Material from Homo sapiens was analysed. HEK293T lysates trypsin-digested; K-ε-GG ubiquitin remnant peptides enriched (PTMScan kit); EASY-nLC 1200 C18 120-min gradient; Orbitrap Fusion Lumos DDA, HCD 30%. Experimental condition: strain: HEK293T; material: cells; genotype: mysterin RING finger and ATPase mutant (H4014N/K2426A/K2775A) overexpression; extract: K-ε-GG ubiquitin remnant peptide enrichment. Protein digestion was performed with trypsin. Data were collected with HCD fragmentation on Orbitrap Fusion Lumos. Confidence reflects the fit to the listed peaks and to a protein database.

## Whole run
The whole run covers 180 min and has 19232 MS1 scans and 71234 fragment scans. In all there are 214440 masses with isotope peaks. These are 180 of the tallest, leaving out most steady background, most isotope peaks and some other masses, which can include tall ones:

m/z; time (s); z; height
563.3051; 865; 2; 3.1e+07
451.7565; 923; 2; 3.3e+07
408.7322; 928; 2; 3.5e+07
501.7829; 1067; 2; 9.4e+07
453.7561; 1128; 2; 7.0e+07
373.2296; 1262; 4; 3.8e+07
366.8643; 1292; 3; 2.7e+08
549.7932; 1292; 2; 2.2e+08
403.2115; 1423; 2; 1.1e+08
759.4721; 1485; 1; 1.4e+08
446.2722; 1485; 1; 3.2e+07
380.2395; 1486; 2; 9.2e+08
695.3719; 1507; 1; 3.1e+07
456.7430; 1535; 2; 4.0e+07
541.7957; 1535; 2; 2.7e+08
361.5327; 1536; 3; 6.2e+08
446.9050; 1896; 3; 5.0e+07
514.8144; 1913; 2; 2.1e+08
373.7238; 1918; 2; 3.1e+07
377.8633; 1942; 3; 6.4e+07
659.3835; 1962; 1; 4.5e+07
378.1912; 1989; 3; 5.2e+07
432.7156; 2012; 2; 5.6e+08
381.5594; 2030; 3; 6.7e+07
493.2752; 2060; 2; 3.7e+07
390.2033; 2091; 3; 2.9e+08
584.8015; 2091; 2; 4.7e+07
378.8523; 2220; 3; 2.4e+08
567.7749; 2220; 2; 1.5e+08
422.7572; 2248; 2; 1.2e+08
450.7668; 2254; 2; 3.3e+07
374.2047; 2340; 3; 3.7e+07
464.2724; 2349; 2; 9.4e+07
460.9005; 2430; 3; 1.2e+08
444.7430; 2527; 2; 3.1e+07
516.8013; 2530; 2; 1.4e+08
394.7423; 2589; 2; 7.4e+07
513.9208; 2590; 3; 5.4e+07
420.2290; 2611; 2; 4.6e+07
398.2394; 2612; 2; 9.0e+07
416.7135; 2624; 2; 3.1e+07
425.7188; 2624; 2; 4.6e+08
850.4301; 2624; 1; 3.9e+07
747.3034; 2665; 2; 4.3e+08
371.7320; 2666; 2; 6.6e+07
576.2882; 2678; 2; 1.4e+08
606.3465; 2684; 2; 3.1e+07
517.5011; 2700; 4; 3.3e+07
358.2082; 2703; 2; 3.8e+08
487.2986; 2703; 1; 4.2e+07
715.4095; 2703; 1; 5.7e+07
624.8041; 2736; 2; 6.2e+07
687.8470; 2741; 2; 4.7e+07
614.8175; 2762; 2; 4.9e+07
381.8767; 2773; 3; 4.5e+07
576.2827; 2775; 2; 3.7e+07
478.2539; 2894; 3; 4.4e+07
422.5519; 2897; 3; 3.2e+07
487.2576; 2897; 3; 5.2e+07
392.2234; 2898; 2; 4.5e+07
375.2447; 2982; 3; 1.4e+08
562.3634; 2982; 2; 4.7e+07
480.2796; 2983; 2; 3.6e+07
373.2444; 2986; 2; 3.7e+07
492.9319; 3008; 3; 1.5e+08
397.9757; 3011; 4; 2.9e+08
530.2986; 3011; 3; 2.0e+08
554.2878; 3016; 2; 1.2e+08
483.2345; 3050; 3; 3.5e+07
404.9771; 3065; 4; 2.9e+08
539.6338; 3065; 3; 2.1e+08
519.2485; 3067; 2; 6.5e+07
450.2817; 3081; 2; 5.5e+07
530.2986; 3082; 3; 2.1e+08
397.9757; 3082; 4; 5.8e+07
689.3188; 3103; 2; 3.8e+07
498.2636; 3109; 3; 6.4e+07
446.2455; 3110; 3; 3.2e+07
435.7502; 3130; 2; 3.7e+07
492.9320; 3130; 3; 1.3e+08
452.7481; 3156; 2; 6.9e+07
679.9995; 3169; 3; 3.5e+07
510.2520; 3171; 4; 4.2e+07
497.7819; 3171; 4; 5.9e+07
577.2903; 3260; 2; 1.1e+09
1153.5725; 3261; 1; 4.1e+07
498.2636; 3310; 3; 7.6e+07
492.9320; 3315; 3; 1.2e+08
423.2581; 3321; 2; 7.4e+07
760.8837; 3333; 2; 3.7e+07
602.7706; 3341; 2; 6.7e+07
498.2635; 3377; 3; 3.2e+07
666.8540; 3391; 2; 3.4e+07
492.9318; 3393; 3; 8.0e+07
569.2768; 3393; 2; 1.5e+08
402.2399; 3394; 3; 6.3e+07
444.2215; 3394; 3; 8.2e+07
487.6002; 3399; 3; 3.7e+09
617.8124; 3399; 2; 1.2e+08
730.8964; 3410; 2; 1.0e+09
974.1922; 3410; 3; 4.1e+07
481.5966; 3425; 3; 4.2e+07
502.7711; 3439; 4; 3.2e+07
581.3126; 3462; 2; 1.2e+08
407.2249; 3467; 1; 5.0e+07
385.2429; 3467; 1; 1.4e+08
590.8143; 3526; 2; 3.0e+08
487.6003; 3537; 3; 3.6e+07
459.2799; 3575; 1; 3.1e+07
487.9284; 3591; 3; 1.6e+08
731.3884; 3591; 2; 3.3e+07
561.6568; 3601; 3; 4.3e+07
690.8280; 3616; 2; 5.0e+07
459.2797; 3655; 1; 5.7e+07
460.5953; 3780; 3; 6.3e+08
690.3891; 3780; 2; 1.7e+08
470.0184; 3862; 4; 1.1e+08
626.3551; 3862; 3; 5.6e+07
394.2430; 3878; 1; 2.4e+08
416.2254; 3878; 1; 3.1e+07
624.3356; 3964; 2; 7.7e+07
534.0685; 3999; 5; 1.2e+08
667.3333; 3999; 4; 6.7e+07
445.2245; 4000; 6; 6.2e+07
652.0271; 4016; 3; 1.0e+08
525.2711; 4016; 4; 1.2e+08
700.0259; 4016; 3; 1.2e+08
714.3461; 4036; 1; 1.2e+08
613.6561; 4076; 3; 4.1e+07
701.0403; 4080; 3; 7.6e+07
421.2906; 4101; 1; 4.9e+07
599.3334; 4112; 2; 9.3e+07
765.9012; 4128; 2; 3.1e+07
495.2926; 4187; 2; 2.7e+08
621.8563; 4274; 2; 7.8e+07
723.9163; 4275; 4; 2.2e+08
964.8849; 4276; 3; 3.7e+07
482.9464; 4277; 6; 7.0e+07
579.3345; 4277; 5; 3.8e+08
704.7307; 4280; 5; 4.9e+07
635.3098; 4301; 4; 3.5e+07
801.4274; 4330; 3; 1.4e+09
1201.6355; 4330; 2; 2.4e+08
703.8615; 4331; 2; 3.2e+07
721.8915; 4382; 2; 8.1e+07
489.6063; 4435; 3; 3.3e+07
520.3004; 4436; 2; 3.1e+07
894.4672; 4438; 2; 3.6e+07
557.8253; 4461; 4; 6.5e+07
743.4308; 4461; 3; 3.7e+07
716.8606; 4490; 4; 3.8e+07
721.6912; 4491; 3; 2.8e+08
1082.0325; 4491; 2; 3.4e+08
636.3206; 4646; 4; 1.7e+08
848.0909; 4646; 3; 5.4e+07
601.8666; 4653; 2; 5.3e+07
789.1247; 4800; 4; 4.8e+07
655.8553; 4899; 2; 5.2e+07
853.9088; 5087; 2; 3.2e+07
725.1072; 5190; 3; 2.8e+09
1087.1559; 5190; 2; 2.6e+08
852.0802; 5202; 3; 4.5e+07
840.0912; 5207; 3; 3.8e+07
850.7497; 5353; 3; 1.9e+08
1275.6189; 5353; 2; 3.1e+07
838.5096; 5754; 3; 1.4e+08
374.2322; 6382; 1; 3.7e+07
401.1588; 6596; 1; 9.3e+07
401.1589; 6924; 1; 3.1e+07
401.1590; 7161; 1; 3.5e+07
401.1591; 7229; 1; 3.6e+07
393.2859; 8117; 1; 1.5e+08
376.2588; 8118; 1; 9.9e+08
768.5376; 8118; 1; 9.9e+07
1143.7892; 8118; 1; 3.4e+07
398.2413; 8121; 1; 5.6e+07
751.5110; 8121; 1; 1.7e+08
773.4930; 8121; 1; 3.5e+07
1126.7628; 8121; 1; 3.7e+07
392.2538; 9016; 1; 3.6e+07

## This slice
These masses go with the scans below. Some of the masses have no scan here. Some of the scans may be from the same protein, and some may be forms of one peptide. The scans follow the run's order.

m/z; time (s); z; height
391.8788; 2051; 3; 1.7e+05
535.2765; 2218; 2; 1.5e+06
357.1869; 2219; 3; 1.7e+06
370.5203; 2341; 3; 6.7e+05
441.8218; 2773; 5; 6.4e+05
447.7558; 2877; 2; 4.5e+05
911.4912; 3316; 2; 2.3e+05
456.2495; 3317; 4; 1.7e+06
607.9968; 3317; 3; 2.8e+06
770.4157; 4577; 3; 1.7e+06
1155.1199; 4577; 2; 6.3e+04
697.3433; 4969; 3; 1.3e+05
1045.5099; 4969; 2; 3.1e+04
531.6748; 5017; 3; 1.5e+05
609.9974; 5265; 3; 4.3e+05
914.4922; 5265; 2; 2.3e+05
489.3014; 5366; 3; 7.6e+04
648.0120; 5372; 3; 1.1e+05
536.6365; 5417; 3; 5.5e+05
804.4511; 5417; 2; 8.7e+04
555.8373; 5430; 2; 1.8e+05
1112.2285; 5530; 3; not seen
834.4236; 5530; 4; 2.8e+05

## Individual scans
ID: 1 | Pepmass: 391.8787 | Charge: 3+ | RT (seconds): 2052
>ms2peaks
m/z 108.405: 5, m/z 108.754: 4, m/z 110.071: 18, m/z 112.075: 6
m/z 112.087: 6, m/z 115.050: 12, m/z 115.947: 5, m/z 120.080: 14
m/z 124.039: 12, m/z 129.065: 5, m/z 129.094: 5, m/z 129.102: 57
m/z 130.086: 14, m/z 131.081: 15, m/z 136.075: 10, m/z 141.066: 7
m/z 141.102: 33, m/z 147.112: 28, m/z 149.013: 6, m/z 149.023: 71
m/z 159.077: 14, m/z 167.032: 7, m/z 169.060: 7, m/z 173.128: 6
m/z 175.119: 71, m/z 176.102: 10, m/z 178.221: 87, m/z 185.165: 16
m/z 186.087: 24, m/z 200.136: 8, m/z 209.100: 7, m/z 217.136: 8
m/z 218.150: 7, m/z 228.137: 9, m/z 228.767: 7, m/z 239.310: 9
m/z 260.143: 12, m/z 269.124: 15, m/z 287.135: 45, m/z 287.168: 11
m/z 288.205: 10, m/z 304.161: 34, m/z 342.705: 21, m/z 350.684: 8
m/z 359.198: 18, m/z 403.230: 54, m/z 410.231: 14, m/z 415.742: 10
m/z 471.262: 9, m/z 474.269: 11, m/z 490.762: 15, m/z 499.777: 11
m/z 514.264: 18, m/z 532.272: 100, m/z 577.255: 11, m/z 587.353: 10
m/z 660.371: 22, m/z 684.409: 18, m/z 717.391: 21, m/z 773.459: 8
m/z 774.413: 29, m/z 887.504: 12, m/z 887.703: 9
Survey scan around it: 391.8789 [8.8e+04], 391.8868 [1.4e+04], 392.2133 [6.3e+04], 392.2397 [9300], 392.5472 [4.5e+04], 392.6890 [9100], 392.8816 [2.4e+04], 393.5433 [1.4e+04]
ID: TGQIK(+114.04)EVER
Match confidence: high
From: Clathrin heavy chain 1 (CLTC, Q00610) (or a close relative)
Ions assigned:
175.119 y1
304.161 y2
403.230 y3
532.272 y4
774.413 y5
887.504 y6
159.077 b2
287.135 b3
514.264 y4-H2O
141.066 b2-H2O
269.124 b3-H2O
131.081 a2
112.087 R-NH3 immonium

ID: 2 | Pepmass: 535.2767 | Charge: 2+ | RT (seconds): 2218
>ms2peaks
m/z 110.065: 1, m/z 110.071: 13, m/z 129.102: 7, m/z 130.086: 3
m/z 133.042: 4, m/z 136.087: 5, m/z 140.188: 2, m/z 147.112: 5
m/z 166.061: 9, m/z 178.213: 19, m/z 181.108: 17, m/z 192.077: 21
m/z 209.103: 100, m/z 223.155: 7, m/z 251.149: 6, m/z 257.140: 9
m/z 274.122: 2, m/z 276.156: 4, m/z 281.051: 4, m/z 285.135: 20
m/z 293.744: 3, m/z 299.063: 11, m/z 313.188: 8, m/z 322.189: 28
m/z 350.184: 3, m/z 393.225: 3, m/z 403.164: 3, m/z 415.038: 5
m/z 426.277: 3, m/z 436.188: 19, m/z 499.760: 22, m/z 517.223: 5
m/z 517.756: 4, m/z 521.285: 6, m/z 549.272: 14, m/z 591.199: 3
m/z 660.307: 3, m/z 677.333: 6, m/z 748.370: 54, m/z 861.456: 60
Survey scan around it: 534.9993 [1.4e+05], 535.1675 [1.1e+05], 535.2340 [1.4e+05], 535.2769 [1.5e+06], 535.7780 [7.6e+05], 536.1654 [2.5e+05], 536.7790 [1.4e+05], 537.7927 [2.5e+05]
ID: AHIAQLC(+57.02)EK
Match confidence: high
From: Clathrin heavy chain 1 (CLTC, Q00610) (or a close relative)
Ions assigned:
147.112 y1
276.156 y2
436.188 y3
549.272 y4
677.333 y5
748.370 y6
861.456 y7
499.760 y8++
209.103 b2
322.189 b3
393.225 b4
521.285 b5
129.102 y1-H2O
130.086 y1-NH3
660.307 y5-NH3
181.108 a2
223.155 int HI-CO
251.149 int HI
274.122 int LC(+57.02)
313.188 int IAQ
403.164 int LC(+57.02)E
110.071 H immonium
133.042 C(cam) immonium

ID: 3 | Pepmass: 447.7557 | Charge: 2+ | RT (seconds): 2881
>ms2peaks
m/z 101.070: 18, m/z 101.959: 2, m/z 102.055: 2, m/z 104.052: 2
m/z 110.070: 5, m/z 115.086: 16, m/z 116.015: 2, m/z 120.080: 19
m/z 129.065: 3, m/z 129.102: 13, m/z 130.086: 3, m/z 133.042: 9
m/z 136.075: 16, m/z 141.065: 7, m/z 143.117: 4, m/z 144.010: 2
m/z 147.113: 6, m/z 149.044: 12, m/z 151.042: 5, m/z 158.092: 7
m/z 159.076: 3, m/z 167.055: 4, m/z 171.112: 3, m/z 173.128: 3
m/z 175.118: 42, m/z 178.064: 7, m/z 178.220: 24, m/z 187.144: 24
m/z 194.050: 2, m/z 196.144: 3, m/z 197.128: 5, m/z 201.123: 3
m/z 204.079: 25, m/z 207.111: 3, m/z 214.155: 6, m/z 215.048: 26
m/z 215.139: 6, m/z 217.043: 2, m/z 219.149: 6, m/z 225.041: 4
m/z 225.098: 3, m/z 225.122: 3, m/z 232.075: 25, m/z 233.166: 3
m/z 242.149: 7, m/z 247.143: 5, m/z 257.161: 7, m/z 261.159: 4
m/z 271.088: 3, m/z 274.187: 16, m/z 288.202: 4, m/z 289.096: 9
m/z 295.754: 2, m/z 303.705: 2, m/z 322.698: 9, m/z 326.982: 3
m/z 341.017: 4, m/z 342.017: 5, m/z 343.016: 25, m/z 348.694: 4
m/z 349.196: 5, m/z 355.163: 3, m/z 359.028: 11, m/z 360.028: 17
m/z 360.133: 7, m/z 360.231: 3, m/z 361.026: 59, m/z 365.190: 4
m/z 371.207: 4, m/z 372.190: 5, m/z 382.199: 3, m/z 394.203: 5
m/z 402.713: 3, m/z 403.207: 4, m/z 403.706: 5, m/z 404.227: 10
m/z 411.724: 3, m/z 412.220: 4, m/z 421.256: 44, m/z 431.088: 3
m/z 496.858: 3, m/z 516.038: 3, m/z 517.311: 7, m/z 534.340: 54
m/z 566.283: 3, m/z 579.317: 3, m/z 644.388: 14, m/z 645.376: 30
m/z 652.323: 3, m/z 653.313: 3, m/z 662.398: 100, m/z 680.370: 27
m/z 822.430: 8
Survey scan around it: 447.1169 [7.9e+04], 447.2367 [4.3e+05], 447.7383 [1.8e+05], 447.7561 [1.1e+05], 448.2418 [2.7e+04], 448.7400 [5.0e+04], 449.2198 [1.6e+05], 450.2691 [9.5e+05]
ID: TLYTQIR
Match confidence: very low
From: COP9 signalosome complex subunit 1 (GPS1, Q13098), if the peptide is right
Ions assigned:
175.118 y1
288.202 y2
517.311 y4
680.370 y5
215.139 b2
158.092 y1-NH3
197.128 b2-H2O
187.144 a2
101.070 Q immonium
136.075 Y immonium
Probable second peptide in the scan: AC(+57.02)QIFVR (2+, m/z 447.24): b2 232.075, y2 274.187, b3 360.133, y3 421.256, y4 534.340, y5 662.398, y6 822.430

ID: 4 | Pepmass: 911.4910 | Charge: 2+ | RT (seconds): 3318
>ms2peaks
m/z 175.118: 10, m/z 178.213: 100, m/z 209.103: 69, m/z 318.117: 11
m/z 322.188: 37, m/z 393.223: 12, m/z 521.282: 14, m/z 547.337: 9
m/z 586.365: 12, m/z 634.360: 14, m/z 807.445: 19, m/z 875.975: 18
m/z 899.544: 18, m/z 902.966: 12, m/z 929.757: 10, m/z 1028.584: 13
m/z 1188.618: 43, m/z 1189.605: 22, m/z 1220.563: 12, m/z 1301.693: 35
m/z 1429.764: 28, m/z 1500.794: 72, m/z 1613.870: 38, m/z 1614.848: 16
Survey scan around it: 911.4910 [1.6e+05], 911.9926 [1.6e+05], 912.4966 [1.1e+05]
Against scan 2, this peptide measures about 752.43 Da heavier. Shared peaks include scan 2's b2, b3, b4 and b5. Shifted by that mass: that scan's y1 to 899.544 (y7 here), y2 to 1028.584 (y8 here), y3 to 1188.618 (y9 here), y4 to 1301.693 (y10 here), y5 to 1429.764 (y11 here).
ID: AHIAQLC(+57.02)EK(+114.04)AGLLQR
Match confidence: high
From: Clathrin heavy chain 1 (CLTC, Q00610)
Ions assigned:
175.118 y1
586.365 y5
899.544 y7
1028.584 y8
1188.618 y9
1301.693 y10
1429.764 y11
1500.794 y12
1613.870 y13
807.445 y13++
875.975 y14++
209.103 b2
322.188 b3
393.223 b4
521.282 b5
634.360 b6
902.966 precursor-NH3++

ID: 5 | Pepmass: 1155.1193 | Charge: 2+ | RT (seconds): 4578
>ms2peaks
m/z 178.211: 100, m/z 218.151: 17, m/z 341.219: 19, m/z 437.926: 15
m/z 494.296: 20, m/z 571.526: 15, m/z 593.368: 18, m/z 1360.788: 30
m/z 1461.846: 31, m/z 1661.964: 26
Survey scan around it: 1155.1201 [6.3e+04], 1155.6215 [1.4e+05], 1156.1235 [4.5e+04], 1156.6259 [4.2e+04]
ID: VIQC(+57.02)FAETGQVQK(+114.04)IVLYAK
Match confidence: fairly high
From: Clathrin heavy chain 1 (CLTC, Q00610)
Ions assigned:
218.151 y2
494.296 y4
593.368 y5
1360.788 y11
1461.846 y12
341.219 b3

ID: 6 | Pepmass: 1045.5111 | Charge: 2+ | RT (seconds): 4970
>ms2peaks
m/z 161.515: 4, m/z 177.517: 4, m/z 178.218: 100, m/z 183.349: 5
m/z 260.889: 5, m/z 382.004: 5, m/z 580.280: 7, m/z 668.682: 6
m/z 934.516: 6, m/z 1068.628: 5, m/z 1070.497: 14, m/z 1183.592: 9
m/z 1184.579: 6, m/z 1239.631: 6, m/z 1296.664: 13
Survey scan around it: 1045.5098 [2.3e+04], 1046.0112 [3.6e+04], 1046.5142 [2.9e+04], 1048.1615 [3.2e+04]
ID: MYDAAK(+114.04)LLYNNVSNFGR
Match confidence: fairly high
From: Clathrin heavy chain 1 (CLTC, Q00610)
Ions assigned:
580.280 y5
1070.497 y9
1296.664 y11
1183.592 b9

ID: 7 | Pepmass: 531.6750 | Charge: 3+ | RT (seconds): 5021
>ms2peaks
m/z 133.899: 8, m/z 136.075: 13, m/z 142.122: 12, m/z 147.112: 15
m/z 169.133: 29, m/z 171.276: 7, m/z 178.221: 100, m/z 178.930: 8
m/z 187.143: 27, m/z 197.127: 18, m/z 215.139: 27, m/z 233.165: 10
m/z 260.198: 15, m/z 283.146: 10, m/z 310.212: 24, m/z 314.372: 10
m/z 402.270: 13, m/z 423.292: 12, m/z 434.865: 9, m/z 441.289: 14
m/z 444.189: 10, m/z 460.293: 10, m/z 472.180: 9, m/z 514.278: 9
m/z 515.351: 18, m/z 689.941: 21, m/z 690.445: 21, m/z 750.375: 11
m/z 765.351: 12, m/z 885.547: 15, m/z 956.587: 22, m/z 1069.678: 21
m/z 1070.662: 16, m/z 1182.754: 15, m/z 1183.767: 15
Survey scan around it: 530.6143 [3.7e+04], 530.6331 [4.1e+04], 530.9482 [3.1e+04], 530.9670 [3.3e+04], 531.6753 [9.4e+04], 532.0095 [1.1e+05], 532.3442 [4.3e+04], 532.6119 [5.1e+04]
ID: LTPVLLAK(+114.04)QLAALK
Match confidence: high
From: Dynactin subunit 2 (DCTN2, Q13561)
Ions assigned:
147.112 y1
260.198 y2
402.270 y4
515.351 y5
885.547 y7
956.587 y8
1069.678 y9
1182.754 y10
689.941 y12++
460.293 y12+++
215.139 b2
197.127 b2-H2O
690.445 b7-H2O
187.143 a2
310.212 int PVL
1183.767 y10 M+1

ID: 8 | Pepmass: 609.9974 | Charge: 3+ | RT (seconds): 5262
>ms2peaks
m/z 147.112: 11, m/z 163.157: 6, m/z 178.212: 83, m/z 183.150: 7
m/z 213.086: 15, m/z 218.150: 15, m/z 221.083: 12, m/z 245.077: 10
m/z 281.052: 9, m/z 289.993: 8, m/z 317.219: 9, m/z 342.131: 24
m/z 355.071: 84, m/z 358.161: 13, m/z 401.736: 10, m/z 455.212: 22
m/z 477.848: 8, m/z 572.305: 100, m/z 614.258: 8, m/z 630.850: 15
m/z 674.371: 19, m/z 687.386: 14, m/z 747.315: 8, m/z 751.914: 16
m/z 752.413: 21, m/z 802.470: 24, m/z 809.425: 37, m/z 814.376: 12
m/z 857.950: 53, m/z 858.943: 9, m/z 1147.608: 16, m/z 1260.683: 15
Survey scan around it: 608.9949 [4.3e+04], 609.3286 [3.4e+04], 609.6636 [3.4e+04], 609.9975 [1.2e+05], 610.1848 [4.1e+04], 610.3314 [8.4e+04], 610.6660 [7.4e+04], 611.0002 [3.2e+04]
ID: IPDEIIDMVKEEVVAK
Match confidence: high
From: U6 snRNA-associated Sm-like protein LSm4 (LSM4, Q9Y4Z0)
Ions assigned:
147.112 y1
218.150 y2
317.219 y3
674.371 y6
802.470 y7
401.736 y7++
1147.608 y10
1260.683 y11
630.850 y11++
687.386 y12++
751.914 y13++
809.425 y14++
857.950 y15++
572.305 y15+++
455.212 b4
183.150 a2
342.131 int PDE
358.161 int DEI
752.413 y13++ M+1

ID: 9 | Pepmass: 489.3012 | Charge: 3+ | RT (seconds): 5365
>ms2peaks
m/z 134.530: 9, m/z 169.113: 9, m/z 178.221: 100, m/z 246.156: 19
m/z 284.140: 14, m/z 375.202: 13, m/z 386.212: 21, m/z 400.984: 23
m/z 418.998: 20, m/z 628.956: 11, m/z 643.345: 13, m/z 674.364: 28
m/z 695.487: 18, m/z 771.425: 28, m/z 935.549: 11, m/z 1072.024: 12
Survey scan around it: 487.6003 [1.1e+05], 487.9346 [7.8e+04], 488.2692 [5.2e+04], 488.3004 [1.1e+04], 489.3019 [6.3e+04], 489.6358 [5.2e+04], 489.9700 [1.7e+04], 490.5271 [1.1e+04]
ID: LK(+114.04)LLLPWLEAR
Match confidence: fairly high
From: Clathrin heavy chain 1 (CLTC, Q00610)
Ions assigned:
246.156 y2
375.202 y3
674.364 y5
771.425 y6
386.212 y6++
695.487 b5

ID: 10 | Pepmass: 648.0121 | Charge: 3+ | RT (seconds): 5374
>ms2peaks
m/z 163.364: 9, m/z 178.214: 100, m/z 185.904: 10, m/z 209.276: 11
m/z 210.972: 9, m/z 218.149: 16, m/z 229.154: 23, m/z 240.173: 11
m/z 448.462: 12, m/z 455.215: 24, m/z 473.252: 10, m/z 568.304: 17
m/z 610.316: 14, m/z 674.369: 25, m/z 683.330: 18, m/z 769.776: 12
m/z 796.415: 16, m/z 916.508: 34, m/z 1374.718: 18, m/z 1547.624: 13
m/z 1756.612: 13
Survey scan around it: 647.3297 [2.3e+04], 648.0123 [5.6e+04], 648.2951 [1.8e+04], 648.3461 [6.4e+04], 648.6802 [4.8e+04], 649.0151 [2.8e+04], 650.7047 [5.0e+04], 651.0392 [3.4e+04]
Against scan 8, the neutral mass is about 114.04 Da heavier. Recurring here: scan 8's b4, y2 and y6. Moved by the same mass, divided by the ion's charge: that scan's y7 to 916.508, y11 to 1374.718, y15+++ to 610.316.
ID: IPDEIIDMVK(+114.04)EEVVAK
Match confidence: fairly high
From: U6 snRNA-associated Sm-like protein LSm4 (LSM4, Q9Y4Z0)
Ions assigned:
218.149 y2
674.369 y6
916.508 y7
1374.718 y11
610.316 y15+++
455.215 b4
568.304 b5
796.415 b7
473.252 int MVK(+114.04)

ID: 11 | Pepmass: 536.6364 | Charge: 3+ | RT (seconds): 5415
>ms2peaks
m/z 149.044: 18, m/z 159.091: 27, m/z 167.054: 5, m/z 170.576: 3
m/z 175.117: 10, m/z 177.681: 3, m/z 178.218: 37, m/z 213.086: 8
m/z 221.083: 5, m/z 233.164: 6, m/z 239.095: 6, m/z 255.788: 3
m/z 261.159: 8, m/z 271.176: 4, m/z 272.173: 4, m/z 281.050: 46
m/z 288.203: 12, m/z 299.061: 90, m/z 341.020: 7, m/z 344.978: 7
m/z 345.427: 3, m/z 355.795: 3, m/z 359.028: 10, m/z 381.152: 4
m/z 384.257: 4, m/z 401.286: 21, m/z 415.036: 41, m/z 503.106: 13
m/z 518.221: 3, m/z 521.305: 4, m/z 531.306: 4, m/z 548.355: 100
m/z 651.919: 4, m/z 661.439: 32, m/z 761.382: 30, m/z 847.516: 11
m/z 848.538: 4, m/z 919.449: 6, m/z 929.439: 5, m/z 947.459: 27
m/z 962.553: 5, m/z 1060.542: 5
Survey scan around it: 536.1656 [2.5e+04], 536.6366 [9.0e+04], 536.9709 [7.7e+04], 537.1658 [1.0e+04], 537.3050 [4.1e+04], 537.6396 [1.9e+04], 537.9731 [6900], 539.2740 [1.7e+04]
ID: KVGYTPDWIFLLR
Match confidence: high
From: Clathrin heavy chain 1 (CLTC, Q00610) (or a close relative)
Ions assigned:
175.117 y1
288.203 y2
401.286 y3
548.355 y4
661.439 y5
847.516 y6
962.553 y7
761.382 b7
947.459 b8
1060.542 b9
271.176 y2-NH3
384.257 y3-NH3
213.086 int PD
233.164 int IF-CO
261.159 int IF
159.091 W immonium

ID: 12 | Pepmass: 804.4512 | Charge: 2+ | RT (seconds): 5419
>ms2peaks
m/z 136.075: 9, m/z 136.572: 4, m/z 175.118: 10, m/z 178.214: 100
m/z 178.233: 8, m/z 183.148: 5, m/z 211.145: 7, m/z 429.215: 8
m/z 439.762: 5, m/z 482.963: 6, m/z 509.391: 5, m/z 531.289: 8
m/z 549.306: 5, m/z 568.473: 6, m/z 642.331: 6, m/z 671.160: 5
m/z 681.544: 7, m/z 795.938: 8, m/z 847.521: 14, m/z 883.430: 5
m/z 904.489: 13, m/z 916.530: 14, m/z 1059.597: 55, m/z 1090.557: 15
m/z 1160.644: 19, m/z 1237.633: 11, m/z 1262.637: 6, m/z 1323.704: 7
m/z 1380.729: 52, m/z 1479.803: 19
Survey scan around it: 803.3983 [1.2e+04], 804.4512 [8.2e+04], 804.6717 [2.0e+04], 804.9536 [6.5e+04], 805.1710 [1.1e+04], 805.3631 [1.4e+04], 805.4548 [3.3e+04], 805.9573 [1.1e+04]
ID: KVGYTPDWIFLLR
Match confidence: high
From: Clathrin heavy chain 1 (CLTC, Q00610) (or a close relative)
Ions assigned:
175.118 y1
847.521 y6
1059.597 y8
1160.644 y9
1323.704 y10
1380.729 y11
1479.803 y12
549.306 b5
211.145 b2-NH3
531.289 b5-H2O
795.938 precursor-NH3++
136.075 Y immonium

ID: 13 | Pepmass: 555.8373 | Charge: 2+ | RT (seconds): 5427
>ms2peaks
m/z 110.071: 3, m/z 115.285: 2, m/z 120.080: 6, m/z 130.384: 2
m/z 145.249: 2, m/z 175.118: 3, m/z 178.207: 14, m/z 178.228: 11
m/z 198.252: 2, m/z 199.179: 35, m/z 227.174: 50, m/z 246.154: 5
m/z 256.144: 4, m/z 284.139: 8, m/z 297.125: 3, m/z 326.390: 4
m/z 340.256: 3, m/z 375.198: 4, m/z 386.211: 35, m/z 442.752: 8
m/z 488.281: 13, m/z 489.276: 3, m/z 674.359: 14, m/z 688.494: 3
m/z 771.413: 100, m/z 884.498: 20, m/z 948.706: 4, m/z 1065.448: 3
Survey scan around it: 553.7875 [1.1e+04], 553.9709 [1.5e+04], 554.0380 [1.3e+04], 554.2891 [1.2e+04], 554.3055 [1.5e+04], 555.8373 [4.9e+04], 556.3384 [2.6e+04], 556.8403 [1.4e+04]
Relative to scan 9, this peptide measures about 355.22 Da lighter. Recurring here: that scan's y2, y3, y5, y6 and y6++. Shifted by that mass: scan 9's b5 to 340.256 (b3 here).
ID: LLLPWLEAR
Match confidence: high
From: Clathrin heavy chain 1 (CLTC, Q00610)
Ions assigned:
175.118 y1
246.154 y2
375.198 y3
488.281 y4
674.359 y5
771.413 y6
386.211 y6++
884.498 y7
442.752 y7++
227.174 b2
340.256 b3
199.179 a2
256.144 int PW-CO
284.139 int PW

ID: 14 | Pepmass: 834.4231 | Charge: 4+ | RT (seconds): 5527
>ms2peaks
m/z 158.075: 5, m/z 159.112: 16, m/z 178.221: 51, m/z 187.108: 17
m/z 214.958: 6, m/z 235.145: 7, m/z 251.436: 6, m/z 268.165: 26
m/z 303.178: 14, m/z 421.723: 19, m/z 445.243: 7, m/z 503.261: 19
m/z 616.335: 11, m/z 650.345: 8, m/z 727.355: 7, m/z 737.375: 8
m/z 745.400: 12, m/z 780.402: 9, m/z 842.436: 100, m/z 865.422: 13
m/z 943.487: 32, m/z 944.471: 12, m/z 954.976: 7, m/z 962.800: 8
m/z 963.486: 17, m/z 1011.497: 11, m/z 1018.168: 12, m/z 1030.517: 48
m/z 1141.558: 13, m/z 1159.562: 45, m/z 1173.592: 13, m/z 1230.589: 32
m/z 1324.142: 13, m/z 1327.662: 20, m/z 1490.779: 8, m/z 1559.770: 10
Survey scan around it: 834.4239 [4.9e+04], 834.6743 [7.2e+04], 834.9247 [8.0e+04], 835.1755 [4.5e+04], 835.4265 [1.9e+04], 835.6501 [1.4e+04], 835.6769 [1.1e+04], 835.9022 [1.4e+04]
ID: VSVYLQNWSHVLSYVSK(+114.04)AESTPEIAEQR
Match confidence: fairly high
From: COP9 signalosome complex subunit 1 (GPS1, Q13098)
Ions assigned:
303.178 y2
503.261 y4
616.335 y5
842.436 y7
421.723 y7++
943.487 y8
1030.517 y9
1159.562 y10
1230.589 y11
1559.770 y13
954.976 y16++
1011.497 y17++
187.108 b2
1141.558 y10-H2O
268.165 b3-H2O
159.112 a2

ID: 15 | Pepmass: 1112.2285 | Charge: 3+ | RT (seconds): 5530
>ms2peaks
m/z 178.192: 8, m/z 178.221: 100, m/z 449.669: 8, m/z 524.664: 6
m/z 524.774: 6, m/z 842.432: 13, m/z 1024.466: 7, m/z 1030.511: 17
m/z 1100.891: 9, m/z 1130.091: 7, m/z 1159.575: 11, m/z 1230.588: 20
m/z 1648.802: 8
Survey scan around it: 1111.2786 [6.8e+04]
The same neutral mass as scan 14, at another charge and at about the same time. Shared peaks include that scan's y7, y9, y10 and y11.
ID: VSVYLQNWSHVLSYVSK(+114.04)AESTPEIAEQR
Match confidence: low
From: COP9 signalosome complex subunit 1 (GPS1, Q13098), if the peptide is right
Ions assigned:
842.432 y7
1030.511 y9
1159.575 y10
1230.588 y11

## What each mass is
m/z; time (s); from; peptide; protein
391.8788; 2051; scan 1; TGQIK(+114.04)EVER; CLTC (or a close relative)
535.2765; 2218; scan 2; AHIAQLC(+57.02)EK; CLTC (or a close relative)
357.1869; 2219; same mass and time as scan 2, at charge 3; AHIAQLC(+57.02)EK; CLTC (or a close relative)
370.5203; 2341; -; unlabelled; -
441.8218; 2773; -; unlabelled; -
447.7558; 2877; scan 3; TLYTQIR (only a guess); GPS1, if the peptide is right
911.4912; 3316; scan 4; AHIAQLC(+57.02)EK(+114.04)AGLLQR; CLTC
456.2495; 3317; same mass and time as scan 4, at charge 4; AHIAQLC(+57.02)EK(+114.04)AGLLQR; CLTC
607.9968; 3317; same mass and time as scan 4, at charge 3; AHIAQLC(+57.02)EK(+114.04)AGLLQR; CLTC
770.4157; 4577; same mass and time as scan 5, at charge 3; VIQC(+57.02)FAETGQVQK(+114.04)IVLYAK; CLTC
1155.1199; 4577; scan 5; VIQC(+57.02)FAETGQVQK(+114.04)IVLYAK; CLTC
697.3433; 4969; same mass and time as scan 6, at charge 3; MYDAAK(+114.04)LLYNNVSNFGR; CLTC
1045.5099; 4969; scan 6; MYDAAK(+114.04)LLYNNVSNFGR; CLTC
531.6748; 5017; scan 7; LTPVLLAK(+114.04)QLAALK; DCTN2
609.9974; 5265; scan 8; IPDEIIDMVKEEVVAK; LSM4
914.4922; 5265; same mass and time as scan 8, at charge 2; IPDEIIDMVKEEVVAK; LSM4
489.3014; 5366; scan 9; LK(+114.04)LLLPWLEAR; CLTC
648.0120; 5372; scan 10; IPDEIIDMVK(+114.04)EEVVAK; LSM4
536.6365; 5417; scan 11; KVGYTPDWIFLLR; CLTC (or a close relative)
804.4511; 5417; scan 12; KVGYTPDWIFLLR; CLTC (or a close relative)
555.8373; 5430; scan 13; LLLPWLEAR; CLTC
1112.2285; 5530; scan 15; VSVYLQNWSHVLSYVSK(+114.04)AESTPEIAEQR (uncertain); GPS1, if the peptide is right
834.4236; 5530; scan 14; VSVYLQNWSHVLSYVSK(+114.04)AESTPEIAEQR; GPS1

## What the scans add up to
- Scans 1, 2, 4, 5, 6, 9, 11, 12 and 13: 8 peptides of Clathrin heavy chain 1 (CLTC, Q00610). These scans cover residues 488-519, 611-625, 738-746, 855-865 and 1210-1226 of its 1675 residues. 3 of the peptides could also come from a close relative.